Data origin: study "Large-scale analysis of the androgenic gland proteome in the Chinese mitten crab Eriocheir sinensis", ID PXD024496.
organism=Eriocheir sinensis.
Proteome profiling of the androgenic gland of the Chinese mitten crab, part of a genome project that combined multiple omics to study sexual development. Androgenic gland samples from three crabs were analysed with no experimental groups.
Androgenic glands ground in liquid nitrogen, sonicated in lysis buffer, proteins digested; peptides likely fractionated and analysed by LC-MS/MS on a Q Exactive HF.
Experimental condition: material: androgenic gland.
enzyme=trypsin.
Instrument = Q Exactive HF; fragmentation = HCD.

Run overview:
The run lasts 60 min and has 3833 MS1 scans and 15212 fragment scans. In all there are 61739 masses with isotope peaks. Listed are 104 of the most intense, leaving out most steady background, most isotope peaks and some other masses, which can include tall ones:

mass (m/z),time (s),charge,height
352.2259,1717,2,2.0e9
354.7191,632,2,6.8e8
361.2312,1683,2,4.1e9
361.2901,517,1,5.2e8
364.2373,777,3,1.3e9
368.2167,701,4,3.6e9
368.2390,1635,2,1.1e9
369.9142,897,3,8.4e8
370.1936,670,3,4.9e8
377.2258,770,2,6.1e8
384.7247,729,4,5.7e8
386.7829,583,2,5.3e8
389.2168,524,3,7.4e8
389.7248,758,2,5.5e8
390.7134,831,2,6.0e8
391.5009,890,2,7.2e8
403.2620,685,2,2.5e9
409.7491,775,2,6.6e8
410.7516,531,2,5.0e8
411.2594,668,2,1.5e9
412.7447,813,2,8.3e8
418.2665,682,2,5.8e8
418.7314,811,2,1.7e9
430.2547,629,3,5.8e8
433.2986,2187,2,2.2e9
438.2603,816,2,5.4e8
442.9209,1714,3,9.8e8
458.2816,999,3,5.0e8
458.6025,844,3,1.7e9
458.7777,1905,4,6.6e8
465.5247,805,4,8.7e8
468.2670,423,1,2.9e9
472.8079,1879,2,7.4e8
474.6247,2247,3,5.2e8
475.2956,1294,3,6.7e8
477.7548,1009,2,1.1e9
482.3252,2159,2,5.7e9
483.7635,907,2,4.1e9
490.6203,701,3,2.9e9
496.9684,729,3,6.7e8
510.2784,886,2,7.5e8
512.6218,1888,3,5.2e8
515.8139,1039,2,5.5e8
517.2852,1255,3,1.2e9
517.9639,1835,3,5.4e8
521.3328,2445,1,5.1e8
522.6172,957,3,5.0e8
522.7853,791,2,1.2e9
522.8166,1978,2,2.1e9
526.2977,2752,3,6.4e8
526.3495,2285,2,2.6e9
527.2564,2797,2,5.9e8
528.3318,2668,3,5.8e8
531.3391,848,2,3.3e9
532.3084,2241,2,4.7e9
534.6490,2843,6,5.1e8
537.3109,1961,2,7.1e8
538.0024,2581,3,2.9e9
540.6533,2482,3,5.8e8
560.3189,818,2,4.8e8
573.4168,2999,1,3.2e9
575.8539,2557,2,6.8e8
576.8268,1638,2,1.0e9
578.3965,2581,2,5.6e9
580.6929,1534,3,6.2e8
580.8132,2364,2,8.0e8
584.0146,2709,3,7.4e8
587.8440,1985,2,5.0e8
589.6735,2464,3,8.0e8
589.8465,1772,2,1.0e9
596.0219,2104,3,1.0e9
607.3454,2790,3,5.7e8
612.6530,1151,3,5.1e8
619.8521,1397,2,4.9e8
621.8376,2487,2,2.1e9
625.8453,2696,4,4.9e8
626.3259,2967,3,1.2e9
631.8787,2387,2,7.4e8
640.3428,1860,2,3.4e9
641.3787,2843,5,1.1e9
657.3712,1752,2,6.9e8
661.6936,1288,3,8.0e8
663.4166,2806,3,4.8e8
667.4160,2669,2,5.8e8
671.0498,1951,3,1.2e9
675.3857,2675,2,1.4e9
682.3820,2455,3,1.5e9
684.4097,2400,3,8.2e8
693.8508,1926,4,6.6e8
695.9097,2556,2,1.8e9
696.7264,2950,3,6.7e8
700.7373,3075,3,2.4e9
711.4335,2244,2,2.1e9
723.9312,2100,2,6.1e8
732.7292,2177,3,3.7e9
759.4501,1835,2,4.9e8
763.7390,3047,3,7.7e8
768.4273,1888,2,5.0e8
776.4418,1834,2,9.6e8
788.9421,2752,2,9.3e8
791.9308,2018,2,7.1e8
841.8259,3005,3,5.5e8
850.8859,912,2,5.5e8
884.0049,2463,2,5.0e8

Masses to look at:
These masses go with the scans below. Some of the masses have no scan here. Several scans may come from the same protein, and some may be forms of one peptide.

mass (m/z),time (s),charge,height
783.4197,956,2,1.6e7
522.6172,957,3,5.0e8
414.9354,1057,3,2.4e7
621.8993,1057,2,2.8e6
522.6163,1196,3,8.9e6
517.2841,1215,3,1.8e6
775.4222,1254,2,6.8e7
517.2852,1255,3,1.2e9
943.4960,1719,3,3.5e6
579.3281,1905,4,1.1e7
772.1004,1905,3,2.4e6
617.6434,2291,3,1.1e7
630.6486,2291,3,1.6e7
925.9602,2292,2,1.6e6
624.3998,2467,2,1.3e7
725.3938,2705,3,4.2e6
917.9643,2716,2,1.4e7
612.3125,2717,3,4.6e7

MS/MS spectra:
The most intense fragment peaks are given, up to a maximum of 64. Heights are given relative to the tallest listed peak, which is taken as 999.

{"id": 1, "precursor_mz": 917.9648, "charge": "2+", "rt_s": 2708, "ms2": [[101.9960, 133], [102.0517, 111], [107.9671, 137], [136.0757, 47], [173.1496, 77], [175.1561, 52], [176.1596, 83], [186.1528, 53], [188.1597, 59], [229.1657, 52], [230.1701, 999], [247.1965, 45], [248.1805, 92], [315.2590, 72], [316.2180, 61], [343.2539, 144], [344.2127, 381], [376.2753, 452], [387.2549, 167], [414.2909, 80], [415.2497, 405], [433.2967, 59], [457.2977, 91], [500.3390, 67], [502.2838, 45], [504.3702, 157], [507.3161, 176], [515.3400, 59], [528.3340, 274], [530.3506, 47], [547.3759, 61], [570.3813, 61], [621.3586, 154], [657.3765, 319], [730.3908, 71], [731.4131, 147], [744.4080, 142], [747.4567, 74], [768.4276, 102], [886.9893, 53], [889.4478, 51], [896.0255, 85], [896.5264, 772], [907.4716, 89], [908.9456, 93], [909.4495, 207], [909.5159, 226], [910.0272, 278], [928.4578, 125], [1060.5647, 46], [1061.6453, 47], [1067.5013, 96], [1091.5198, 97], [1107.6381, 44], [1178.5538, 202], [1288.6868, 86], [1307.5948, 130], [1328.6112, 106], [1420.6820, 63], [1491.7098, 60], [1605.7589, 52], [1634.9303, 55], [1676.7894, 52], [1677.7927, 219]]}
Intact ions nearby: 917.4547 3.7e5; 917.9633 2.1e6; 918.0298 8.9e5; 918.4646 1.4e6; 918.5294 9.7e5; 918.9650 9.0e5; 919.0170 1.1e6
Ion assignments:
  376.2753 y1 +K[+229.1629]
  507.3161 y2 +M
  621.3586 y3 +N
  768.4276 y4 +F
  928.4578 y5 +C[+57.0215]
  1091.5198 y6 +Y
  1178.5538 y7 +S
  1307.5948 y8 +E
  1420.6820 y9 +L
  1491.7098 y10 +A
  344.2127 b1 +[+229.1629]-N
  415.2497 b2 +A
  528.3340 b3 +L
  657.3765 b4 +E
  744.4080 b5 +S
  907.4716 b6 +Y
  1067.5013 b7 +C[+57.0215]
  1328.6112 b9 +FN
  316.2180 a1
  387.2549 a2
  500.3390 a3
  909.4495 precursor-NH3^2
  136.0757 imm Y
  230.1701 tag ion
Hits:
  [+229.1629]-NALESYC[+57.0215]FNMK[+229.1629] [very high]

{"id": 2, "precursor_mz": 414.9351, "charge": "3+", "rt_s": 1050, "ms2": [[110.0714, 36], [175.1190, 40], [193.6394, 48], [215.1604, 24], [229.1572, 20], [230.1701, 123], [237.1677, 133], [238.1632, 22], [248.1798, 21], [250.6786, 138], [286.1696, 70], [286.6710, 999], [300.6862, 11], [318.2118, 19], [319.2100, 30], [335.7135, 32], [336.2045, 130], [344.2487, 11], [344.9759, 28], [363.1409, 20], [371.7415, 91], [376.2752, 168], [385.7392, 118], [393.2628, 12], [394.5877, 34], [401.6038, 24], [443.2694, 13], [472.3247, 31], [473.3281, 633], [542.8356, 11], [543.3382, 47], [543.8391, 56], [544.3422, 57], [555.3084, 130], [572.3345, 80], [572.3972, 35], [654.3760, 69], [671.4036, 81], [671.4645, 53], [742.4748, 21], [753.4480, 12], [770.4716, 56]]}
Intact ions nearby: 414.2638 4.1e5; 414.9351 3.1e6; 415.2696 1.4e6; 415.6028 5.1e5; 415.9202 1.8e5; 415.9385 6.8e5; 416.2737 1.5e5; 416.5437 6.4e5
Ion assignments:
  376.2752 y1 +K[+229.1629]
  473.3281 y2 +P
  237.1677 y2^2
  572.3972 y3 +V
  671.4645 y4 +V
  193.6394 b1^2 +[+229.1629]-R
  229.1572 b2^2 +A
  572.3345 b3 +D
  286.6710 b3^2
  671.4036 b4 +V
  336.2045 b4^2
  770.4716 b5 +V
  385.7392 b5^2
  555.3084 b3-NH3
  654.3760 b4-NH3
  753.4480 b5-NH3
  544.3422 a3
  742.4748 a5
  230.1701 tag ion
Hits:
  [+229.1629]-RADVVPK[+229.1629] [very high]

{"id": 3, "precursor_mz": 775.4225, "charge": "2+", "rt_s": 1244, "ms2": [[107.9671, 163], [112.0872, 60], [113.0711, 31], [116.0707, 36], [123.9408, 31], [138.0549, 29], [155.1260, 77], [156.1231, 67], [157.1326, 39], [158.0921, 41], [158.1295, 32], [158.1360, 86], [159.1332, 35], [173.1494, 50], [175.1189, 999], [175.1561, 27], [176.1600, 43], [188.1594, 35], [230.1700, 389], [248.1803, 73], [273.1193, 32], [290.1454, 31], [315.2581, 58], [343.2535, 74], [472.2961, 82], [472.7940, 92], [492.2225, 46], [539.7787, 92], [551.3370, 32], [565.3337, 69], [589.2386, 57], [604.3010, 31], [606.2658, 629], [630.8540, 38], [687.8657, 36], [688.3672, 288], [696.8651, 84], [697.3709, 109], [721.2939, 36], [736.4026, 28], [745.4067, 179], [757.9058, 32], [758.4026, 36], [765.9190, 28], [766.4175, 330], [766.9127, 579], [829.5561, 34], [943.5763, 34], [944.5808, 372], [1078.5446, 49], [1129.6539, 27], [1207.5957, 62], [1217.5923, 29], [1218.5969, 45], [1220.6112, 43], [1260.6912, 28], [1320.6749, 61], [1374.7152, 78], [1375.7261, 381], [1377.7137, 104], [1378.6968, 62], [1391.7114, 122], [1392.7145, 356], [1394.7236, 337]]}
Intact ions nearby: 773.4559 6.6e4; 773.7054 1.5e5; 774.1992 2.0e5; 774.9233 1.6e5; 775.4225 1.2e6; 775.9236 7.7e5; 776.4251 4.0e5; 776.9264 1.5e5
Ion assignments:
  175.1189 y1 +R
  290.1454 y2 +D
  492.2225 y4 +AM
  606.2658 y5 +N
  721.2939 y6 +D
  1078.5446 y7 +K[+229.1629]
  539.7787 y7^2
  1207.5957 y8 +E
  604.3010 y8^2
  343.2535 b1 +[+229.1629]-L
  472.2961 b2 +E
  829.5561 b3 +K[+229.1629]
  944.5808 b4 +D
  472.7940 b4^2
  1129.6539 b6 +NA
  565.3337 b6^2
  1260.6912 b7 +M
  630.8540 b7^2
  1375.7261 b8 +D
  688.3672 b8^2
  158.0921 y1-NH3
  273.1193 y2-NH3
  589.2386 y5-NH3
  315.2581 a1
  766.4175 precursor-H2O^2
  766.9127 precursor-NH3^2
  112.0872 imm R-NH3
  230.1700 tag ion
Hits:
  [+229.1629]-LEK[+229.1629]DNAMDR [very high]

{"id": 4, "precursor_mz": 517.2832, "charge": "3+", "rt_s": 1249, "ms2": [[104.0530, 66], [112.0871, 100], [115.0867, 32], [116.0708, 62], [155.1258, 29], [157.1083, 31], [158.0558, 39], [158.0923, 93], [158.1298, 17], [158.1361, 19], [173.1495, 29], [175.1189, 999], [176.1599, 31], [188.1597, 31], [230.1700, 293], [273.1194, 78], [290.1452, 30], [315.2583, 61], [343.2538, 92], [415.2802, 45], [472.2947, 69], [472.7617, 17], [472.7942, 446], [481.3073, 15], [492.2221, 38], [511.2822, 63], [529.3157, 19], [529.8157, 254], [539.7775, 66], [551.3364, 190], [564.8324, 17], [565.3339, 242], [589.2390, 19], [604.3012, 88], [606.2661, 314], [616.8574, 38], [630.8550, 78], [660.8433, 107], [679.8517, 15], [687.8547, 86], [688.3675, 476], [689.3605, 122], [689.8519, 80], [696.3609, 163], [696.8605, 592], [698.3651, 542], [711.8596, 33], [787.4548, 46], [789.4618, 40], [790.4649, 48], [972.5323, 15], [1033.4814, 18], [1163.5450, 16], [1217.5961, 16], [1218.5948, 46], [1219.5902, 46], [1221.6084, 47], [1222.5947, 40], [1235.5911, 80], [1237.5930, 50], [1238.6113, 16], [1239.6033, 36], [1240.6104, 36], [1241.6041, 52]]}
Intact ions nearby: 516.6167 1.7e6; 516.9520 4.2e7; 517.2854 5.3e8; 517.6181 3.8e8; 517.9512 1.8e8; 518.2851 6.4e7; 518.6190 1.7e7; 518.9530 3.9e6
The same neutral mass as scan 3, at another charge and at about the same time. The peaks in common include scan 3's b7^2, b8^2, y1, y2, y4, y5, y7^2 and y8^2.
Ion assignments:
  175.1189 y1 +R
  290.1452 y2 +D
  492.2221 y4 +AM
  606.2661 y5 +N
  539.7775 y7^2 +K[+229.1629]D
  604.3012 y8^2 +E
  343.2538 b1 +[+229.1629]-L
  472.2947 b2 +E
  415.2802 b3^2 +K[+229.1629]
  472.7942 b4^2 +D
  529.8157 b5^2 +N
  565.3339 b6^2 +A
  630.8550 b7^2 +M
  688.3675 b8^2 +D
  157.1083 y1-H2O
  158.0923 y1-NH3
  273.1194 y2-NH3
  589.2390 y5-NH3
  679.8517 b8-NH3^2
  315.2583 a1
  511.2822 precursor-H2O^3
  104.0530 imm M
  112.0871 imm R-NH3
  230.1700 tag ion
Hits:
  [+229.1629]-LEK[+229.1629]DNAMDR [very high]

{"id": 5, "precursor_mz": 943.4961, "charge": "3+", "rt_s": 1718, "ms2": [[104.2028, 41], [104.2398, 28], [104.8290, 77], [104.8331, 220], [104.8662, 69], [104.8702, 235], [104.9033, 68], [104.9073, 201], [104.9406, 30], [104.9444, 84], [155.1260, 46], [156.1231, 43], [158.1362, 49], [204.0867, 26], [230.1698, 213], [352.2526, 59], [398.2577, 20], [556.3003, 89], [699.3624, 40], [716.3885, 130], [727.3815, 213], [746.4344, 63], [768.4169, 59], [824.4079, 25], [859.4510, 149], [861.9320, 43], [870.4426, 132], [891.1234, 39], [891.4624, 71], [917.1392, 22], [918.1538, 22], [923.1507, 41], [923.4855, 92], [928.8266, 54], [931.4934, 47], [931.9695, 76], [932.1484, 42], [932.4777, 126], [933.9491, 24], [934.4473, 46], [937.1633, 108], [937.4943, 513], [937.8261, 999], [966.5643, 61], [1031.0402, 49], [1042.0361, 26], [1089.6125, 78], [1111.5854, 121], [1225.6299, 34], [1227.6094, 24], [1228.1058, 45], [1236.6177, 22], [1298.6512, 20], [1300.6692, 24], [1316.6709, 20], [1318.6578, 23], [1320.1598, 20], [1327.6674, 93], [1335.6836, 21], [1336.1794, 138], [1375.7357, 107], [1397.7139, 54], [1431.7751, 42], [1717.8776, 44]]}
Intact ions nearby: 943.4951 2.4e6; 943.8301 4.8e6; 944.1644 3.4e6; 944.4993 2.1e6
Ion assignments: nothing assigned
Hits: unassigned

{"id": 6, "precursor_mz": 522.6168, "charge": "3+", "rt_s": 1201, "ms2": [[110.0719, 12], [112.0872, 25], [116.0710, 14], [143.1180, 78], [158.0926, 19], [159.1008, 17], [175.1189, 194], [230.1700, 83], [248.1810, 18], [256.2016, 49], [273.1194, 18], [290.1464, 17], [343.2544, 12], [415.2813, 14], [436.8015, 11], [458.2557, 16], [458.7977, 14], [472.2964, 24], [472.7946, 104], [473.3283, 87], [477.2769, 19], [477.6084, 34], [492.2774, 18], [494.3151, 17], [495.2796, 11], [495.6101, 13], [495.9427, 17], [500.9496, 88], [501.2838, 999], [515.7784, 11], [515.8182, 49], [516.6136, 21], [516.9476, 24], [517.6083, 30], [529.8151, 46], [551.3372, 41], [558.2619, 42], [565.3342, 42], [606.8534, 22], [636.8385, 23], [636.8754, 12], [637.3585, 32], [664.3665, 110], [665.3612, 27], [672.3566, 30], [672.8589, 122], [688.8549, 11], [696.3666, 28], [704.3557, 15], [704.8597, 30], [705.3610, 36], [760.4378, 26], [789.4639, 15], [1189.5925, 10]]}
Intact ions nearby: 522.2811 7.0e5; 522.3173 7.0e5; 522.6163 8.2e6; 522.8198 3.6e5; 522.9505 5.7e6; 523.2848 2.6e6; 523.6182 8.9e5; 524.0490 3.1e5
Against scan 3, this peptide measures about 16.00 Da heavier. Shared peaks include scan 3's b1, b2, b4^2, b6^2, y1 and y2. Moved by the same mass, divided by the ion's charge: scan 3's b8^2 to 696.3666.
Ion assignments:
  175.1189 y1 +R
  290.1464 y2 +D
  343.2544 b1 +[+229.1629]-L
  472.2964 b2 +E
  415.2813 b3^2 +K[+229.1629]
  472.7946 b4^2 +D
  529.8151 b5^2 +N
  565.3342 b6^2 +A
  696.3666 b8^2 +M[+15.9949]D
  158.0926 y1-NH3
  273.1194 y2-NH3
  558.2619 y5-CH4SO
  501.2838 precursor-CH4SO^3
  516.6136 precursor-H2O^3
  112.0872 imm R-NH3
  230.1700 tag ion
  516.9476 precursor-H2O^3 M+1
Hits:
  [+229.1629]-LEK[+229.1629]DNAM[+15.9949]DR [very high]

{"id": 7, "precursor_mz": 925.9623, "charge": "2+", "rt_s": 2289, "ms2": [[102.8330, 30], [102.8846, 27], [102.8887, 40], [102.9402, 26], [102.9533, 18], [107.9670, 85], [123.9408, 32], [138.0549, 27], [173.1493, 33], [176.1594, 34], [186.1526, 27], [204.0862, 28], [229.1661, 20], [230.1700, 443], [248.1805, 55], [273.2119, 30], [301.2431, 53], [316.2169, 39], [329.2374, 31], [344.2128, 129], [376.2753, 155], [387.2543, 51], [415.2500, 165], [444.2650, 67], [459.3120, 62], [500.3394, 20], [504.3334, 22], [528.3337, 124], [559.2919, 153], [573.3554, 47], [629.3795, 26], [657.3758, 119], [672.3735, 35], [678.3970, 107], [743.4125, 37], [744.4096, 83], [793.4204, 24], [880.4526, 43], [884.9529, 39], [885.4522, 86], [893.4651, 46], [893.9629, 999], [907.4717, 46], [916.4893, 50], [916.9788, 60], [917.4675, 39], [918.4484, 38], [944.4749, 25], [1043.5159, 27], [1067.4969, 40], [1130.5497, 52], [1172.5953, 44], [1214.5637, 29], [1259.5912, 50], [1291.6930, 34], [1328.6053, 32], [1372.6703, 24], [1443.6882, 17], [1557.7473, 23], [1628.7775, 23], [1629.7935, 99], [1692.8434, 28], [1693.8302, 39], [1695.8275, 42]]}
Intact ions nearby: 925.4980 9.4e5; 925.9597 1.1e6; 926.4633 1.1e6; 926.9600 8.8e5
Against scan 1, this peptide measures about 16.00 Da heavier. Recurring here: scan 1's b2, b3, b4, b5, b6, b7, b9 and y1.
Ion assignments:
  376.2753 y1 +K[+229.1629]
  344.2128 b1 +[+229.1629]-N
  415.2500 b2 +A
  528.3337 b3 +L
  657.3758 b4 +E
  744.4096 b5 +S
  907.4717 b6 +Y
  1067.4969 b7 +C[+57.0215]
  1214.5637 b8 +F
  1328.6053 b9 +N
  459.3120 y2-CH4SO
  573.3554 y3-CH4SO
  880.4526 y5-CH4SO
  1043.5159 y6-CH4SO
  1130.5497 y7-CH4SO
  1259.5912 y8-CH4SO
  1372.6703 y9-CH4SO
  316.2169 a1
  387.2543 a2
  500.3394 a3
  629.3795 a4
  893.9629 precursor-CH4SO^2
  230.1700 tag ion
Hits:
  [+229.1629]-NALESYC[+57.0215]FNM[+15.9949]K[+229.1629] [very high]

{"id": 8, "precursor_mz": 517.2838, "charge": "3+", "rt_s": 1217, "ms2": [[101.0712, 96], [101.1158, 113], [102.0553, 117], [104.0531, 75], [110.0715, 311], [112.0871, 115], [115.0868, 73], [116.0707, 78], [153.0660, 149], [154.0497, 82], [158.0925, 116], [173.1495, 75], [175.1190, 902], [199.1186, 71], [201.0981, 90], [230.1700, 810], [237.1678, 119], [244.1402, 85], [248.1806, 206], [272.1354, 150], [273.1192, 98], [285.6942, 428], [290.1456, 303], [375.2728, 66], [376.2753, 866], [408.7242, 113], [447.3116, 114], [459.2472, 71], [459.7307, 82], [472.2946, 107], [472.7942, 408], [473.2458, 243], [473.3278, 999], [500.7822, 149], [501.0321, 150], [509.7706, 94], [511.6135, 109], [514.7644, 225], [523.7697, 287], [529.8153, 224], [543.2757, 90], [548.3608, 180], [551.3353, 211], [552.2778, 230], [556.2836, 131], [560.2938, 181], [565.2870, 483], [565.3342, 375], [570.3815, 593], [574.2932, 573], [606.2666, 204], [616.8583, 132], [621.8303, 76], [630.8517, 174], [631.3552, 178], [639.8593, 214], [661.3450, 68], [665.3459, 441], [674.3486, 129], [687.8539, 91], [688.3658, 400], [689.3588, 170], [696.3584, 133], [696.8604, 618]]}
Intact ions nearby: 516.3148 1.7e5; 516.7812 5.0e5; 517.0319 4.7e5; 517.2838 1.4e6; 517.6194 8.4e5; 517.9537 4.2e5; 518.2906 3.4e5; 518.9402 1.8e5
Same neutral mass as scan 3, at another charge and at about the same time. Shared peaks include that scan's b2, b4^2, b6^2, b7^2, b8^2, y1, y2 and y5.
Ion assignments:
  175.1190 y1 +R
  290.1456 y2 +D
  606.2666 y5 +NAM
  472.2946 b2 +[+229.1629]-LE
  472.7942 b4^2 +K[+229.1629]D
  529.8153 b5^2 +N
  565.3342 b6^2 +A
  630.8517 b7^2 +M
  688.3658 b8^2 +D
  158.0925 y1-NH3
  272.1354 y2-H2O
  273.1192 y2-NH3
  511.6135 precursor-NH3^3
  102.0553 imm E
  104.0531 imm M
  112.0871 imm R-NH3
  230.1700 tag ion
  631.3552 b7^2 M+1
Hits:
  [+229.1629]-LEK[+229.1629]DNAMDR [very high]

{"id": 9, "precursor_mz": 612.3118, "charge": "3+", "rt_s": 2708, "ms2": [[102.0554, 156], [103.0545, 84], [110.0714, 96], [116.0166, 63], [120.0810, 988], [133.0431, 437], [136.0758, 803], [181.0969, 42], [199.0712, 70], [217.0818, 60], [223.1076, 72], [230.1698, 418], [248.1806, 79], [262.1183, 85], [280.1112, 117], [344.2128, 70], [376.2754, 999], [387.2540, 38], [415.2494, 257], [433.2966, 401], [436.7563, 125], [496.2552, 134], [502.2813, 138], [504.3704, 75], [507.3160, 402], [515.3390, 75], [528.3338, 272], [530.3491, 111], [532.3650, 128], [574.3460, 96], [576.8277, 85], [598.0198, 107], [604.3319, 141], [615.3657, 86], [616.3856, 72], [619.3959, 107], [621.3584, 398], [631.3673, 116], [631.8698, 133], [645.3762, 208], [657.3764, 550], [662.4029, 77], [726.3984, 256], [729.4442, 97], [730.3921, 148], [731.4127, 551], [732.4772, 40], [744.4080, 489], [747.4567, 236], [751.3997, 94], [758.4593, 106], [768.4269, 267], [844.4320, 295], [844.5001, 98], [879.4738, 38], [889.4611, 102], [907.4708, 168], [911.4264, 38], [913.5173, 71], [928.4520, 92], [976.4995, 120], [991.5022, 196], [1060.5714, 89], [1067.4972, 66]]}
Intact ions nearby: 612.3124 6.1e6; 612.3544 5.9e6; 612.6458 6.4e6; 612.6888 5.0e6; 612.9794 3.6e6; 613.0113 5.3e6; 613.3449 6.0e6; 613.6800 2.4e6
Same neutral mass as scan 1, in a different charge state and at about the same time. Shared peaks include scan 1's b5, b6, b7, y1, y2, y3, y4 and y5.
Ion assignments:
  376.2754 y1 +K[+229.1629]
  507.3160 y2 +M
  621.3584 y3 +N
  768.4269 y4 +F
  928.4520 y5 +C[+57.0215]
  344.2128 b1 +[+229.1629]-N
  415.2494 b2 +A
  528.3338 b3 +L
  657.3764 b4 +E
  744.4080 b5 +S
  907.4708 b6 +Y
  1067.4972 b7 +C[+57.0215]
  604.3319 y3-NH3
  751.3997 y4-NH3
  911.4264 y5-NH3
  726.3984 b5-H2O
  889.4611 b6-H2O
  387.2540 a2
  879.4738 a6
  199.0712 int ES-H2O
  217.0818 int ES
  262.1183 int FN
  102.0554 imm E
  120.0810 imm F
  133.0431 imm C(cam)
  136.0758 imm Y
  230.1698 tag ion
Hits:
  [+229.1629]-NALESYC[+57.0215]FNMK[+229.1629] [very high]

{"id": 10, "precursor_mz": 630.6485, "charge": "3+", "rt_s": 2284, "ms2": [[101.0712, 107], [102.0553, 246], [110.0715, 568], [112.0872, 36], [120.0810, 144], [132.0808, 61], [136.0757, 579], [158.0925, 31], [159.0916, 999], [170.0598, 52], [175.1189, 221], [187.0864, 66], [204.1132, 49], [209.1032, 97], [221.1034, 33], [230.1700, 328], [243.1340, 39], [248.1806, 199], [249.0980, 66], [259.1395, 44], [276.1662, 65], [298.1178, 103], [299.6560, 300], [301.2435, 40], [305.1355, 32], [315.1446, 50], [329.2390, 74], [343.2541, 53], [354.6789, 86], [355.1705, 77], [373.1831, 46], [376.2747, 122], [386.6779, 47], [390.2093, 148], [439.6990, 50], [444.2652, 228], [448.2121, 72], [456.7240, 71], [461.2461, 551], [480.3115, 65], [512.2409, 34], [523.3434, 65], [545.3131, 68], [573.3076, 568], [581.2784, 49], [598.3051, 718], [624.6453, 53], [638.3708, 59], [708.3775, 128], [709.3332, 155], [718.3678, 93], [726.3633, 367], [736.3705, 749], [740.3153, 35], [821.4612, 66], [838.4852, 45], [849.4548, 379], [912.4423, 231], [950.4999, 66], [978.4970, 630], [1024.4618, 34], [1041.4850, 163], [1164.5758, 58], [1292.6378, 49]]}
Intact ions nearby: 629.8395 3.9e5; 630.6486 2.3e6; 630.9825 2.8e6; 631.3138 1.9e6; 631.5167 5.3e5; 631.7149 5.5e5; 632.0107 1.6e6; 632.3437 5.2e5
Ion assignments:
  175.1189 y1 +R
  276.1662 y2 +T
  390.2093 y3 +N
  461.2461 y4 +A
  598.3051 y5 +H
  299.6560 y5^2
  726.3633 y6 +Q
  912.4423 y7 +W
  456.7240 y7^2
  1041.4850 y8 +E
  329.2390 b1 +[+229.1629]-V
  444.2652 b2 +D
  573.3076 b3 +E
  736.3705 b4 +Y
  849.4548 b5 +L
  978.4970 b6 +E
  1164.5758 b7 +W
  1292.6378 b8 +Q
  158.0925 y1-NH3
  259.1395 y2-NH3
  373.1831 y3-NH3
  581.2784 y5-NH3
  709.3332 y6-NH3
  354.6789 y6-H2O^2
  355.1705 y6-NH3^2
  448.2121 y7-NH3^2
  1024.4618 y8-NH3
  512.2409 y8-H2O^2
  301.2435 a1
  545.3131 a3
  708.3775 a4
  821.4612 a5
  950.4999 a6
  624.6453 precursor-H2O^3
  209.1032 int HA
  243.1340 int LE
  315.1446 int WQ
  101.0712 imm Q
  102.0553 imm E
  110.0715 imm H
  112.0872 imm R-NH3
  136.0757 imm Y
  159.0916 imm W
  230.1700 tag ion
Hits:
  [+229.1629]-VDEYLEWQHANTR [very high]

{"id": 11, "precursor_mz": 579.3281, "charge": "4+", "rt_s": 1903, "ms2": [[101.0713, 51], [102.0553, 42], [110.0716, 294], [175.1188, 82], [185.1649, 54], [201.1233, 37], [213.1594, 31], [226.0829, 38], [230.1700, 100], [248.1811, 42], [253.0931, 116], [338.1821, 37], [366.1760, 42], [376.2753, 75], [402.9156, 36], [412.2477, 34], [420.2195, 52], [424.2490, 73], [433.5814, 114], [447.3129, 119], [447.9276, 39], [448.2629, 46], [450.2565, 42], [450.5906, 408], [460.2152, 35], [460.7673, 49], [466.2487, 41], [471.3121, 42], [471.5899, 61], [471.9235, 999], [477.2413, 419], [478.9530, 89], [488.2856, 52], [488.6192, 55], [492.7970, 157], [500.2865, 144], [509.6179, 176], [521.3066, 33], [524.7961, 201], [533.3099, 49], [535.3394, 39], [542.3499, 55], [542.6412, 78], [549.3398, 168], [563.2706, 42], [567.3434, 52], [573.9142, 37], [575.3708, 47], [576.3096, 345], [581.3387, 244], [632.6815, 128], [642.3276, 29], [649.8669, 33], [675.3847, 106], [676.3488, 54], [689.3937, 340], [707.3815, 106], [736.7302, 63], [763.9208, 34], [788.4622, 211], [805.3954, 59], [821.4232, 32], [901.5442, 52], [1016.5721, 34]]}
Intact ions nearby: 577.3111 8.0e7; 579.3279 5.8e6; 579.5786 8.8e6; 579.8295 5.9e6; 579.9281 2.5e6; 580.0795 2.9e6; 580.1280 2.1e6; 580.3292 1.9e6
Ion assignments:
  175.1188 y1 +R
  420.2195 y4 +GST
  477.2413 y5 +G
  576.3096 y6 +V
  689.3937 y7 +L
  788.4622 y8 +V
  901.5442 y9 +I
  1016.5721 y10 +D
  460.7673 b4^2
  524.7961 b5^2 +Q
  581.3387 b6^2 +I
  649.8669 b7^2 +H
  433.5814 b7^3
  707.3815 b8^2 +D
  471.9235 b8^3
  763.9208 b9^2 +I
  509.6179 b9^3
  542.6412 b10^3 +V
  460.2152 y5-NH3
  185.1649 int IV-CO
  213.1594 int IV
  253.0931 int HD
  366.1760 int IHD
  101.0713 imm Q
  110.0716 imm H
  230.1700 tag ion
Hits:
  [+229.1629]-M[+15.9949]DK[+229.1629]AQIHDIVLVGGSTR [very high]

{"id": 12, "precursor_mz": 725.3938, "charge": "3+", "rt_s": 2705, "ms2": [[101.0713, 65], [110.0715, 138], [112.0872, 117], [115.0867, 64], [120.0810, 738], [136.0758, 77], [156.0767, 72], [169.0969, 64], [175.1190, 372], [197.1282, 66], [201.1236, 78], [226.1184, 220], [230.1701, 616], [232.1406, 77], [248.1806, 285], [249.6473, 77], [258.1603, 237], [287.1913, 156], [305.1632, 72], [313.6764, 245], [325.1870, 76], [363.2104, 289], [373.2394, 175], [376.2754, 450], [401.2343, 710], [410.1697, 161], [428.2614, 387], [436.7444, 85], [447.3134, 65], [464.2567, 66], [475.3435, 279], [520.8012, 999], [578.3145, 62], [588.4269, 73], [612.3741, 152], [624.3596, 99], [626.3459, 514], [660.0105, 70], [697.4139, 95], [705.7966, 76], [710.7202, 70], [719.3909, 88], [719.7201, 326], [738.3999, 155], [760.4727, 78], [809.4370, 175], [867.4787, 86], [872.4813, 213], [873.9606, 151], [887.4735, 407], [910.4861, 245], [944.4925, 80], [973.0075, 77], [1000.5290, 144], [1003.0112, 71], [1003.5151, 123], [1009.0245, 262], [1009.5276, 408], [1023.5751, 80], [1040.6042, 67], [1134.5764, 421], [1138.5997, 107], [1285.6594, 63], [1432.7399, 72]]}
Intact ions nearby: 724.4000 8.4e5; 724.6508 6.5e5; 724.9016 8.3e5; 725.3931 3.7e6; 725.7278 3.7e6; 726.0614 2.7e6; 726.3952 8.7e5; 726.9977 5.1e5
Ion assignments:
  175.1190 y1 +R
  232.1406 y2 +G
  428.2614 y4 +PV
  464.2567 y9^2
  1040.6042 y10 +I
  520.8012 y10^2
  578.3145 y11^2 +D
  887.4735 y16^2
  944.4925 y17^2 +N
  287.1913 b1 +[+229.1629]-G
  401.2343 b2 +N
  626.3459 b4 +PQ
  872.4813 b6 +VF
  1134.5764 b8 +FD
  873.9606 b14^2
  1000.5290 b17^2 +PVG
  624.3596 y6-NH3
  738.3999 y7-NH3
  809.4370 y8-NH3
  910.4861 y9-NH3
  1023.5751 y10-NH3
  1138.5997 y11-NH3
  1285.6594 y12-NH3
  1432.7399 y13-NH3
  373.2394 a2
  719.3909 precursor-H2O^3
  719.7201 precursor-NH3^3
  197.1282 int PV
  226.1184 int PQ
  325.1870 int PQV
  410.1697 int FFD
  101.0713 imm Q
  112.0872 imm R-NH3
  120.0810 imm F
  230.1701 tag ion
Hits:
  [+229.1629]-GNPQVFFDITANGRPVGR [very high]

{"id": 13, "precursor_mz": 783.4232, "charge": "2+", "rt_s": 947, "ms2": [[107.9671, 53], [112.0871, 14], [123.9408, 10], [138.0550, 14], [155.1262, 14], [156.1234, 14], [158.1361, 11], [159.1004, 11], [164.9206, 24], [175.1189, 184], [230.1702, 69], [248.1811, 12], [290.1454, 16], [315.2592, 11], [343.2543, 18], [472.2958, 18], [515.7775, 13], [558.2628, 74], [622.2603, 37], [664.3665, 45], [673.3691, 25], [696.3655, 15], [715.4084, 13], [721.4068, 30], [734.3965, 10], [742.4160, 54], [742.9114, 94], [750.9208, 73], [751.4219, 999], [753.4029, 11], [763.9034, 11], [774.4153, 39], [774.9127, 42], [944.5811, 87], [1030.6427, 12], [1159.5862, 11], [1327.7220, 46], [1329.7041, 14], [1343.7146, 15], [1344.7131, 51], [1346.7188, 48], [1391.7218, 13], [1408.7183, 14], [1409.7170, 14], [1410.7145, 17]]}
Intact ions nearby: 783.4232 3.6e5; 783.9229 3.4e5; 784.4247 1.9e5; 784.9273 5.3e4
The same neutral mass as scan 6, at another charge, but 4 min earlier. The peaks in common include scan 6's b1, b2, b8^2, y1 and y2.
Ion assignments:
  175.1189 y1 +R
  290.1454 y2 +D
  622.2603 y5 +NAM[+15.9949]
  343.2543 b1 +[+229.1629]-L
  472.2958 b2 +E
  944.5811 b4 +K[+229.1629]D
  1391.7218 b8
  696.3655 b8^2
  558.2628 y5-CH4SO
  1159.5862 y8-CH4SO
  1327.7220 b8-CH4SO
  315.2592 a1
  751.4219 precursor-CH4SO^2
  774.4153 precursor-H2O^2
  774.9127 precursor-NH3^2
  112.0871 imm R-NH3
  230.1702 tag ion
Hits:
  [+229.1629]-LEK[+229.1629]DNAM[+15.9949]DR [very high]

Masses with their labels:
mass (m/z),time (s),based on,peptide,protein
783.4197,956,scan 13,[+229.1629]-LEK[+229.1629]DNAM[+15.9949]DR,Tropomyosin (A4URH3)
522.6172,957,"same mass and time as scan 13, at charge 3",[+229.1629]-LEK[+229.1629]DNAM[+15.9949]DR,Tropomyosin (A4URH3)
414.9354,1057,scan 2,[+229.1629]-RADVVPK[+229.1629],Peptidyl-prolyl cis-trans isomerase (F5ANJ0)
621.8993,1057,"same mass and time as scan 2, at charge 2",[+229.1629]-RADVVPK[+229.1629],Peptidyl-prolyl cis-trans isomerase (F5ANJ0)
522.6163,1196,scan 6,[+229.1629]-LEK[+229.1629]DNAM[+15.9949]DR,Tropomyosin (A4URH3)
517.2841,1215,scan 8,[+229.1629]-LEK[+229.1629]DNAMDR,Tropomyosin (A4URH3)
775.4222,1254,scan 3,[+229.1629]-LEK[+229.1629]DNAMDR,Tropomyosin (A4URH3)
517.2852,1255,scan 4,[+229.1629]-LEK[+229.1629]DNAMDR,Tropomyosin (A4URH3)
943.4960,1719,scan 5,unlabelled,-
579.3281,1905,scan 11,[+229.1629]-M[+15.9949]DK[+229.1629]AQIHDIVLVGGSTR,HSP70
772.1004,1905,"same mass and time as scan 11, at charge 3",[+229.1629]-M[+15.9949]DK[+229.1629]AQIHDIVLVGGSTR,HSP70
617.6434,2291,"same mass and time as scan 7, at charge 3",[+229.1629]-NALESYC[+57.0215]FNM[+15.9949]K[+229.1629],HSP70
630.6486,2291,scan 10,[+229.1629]-VDEYLEWQHANTR,glutathione transferase (A0A976XHZ0)
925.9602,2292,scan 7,[+229.1629]-NALESYC[+57.0215]FNM[+15.9949]K[+229.1629],HSP70
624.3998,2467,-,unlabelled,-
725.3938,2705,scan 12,[+229.1629]-GNPQVFFDITANGRPVGR,Peptidyl-prolyl cis-trans isomerase (F5ANJ0)
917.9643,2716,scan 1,[+229.1629]-NALESYC[+57.0215]FNMK[+229.1629],HSP70
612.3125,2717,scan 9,[+229.1629]-NALESYC[+57.0215]FNMK[+229.1629],HSP70

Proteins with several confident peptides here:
- Scans 1, 7, 9 and 11: 2 peptides of Heat shock 70 kDa protein cognate 4 (HSP70, B5AMI7, Eriocheir sinensis). These scans cover residues 326-342 and 540-550 of its 650 residues.
- Scans 2 and 12: 2 peptides of Peptidyl-prolyl cis-trans isomerase (F5ANJ0, Eriocheir sinensis). These scans cover residues 2-19 and 25-31 of its 164 residues.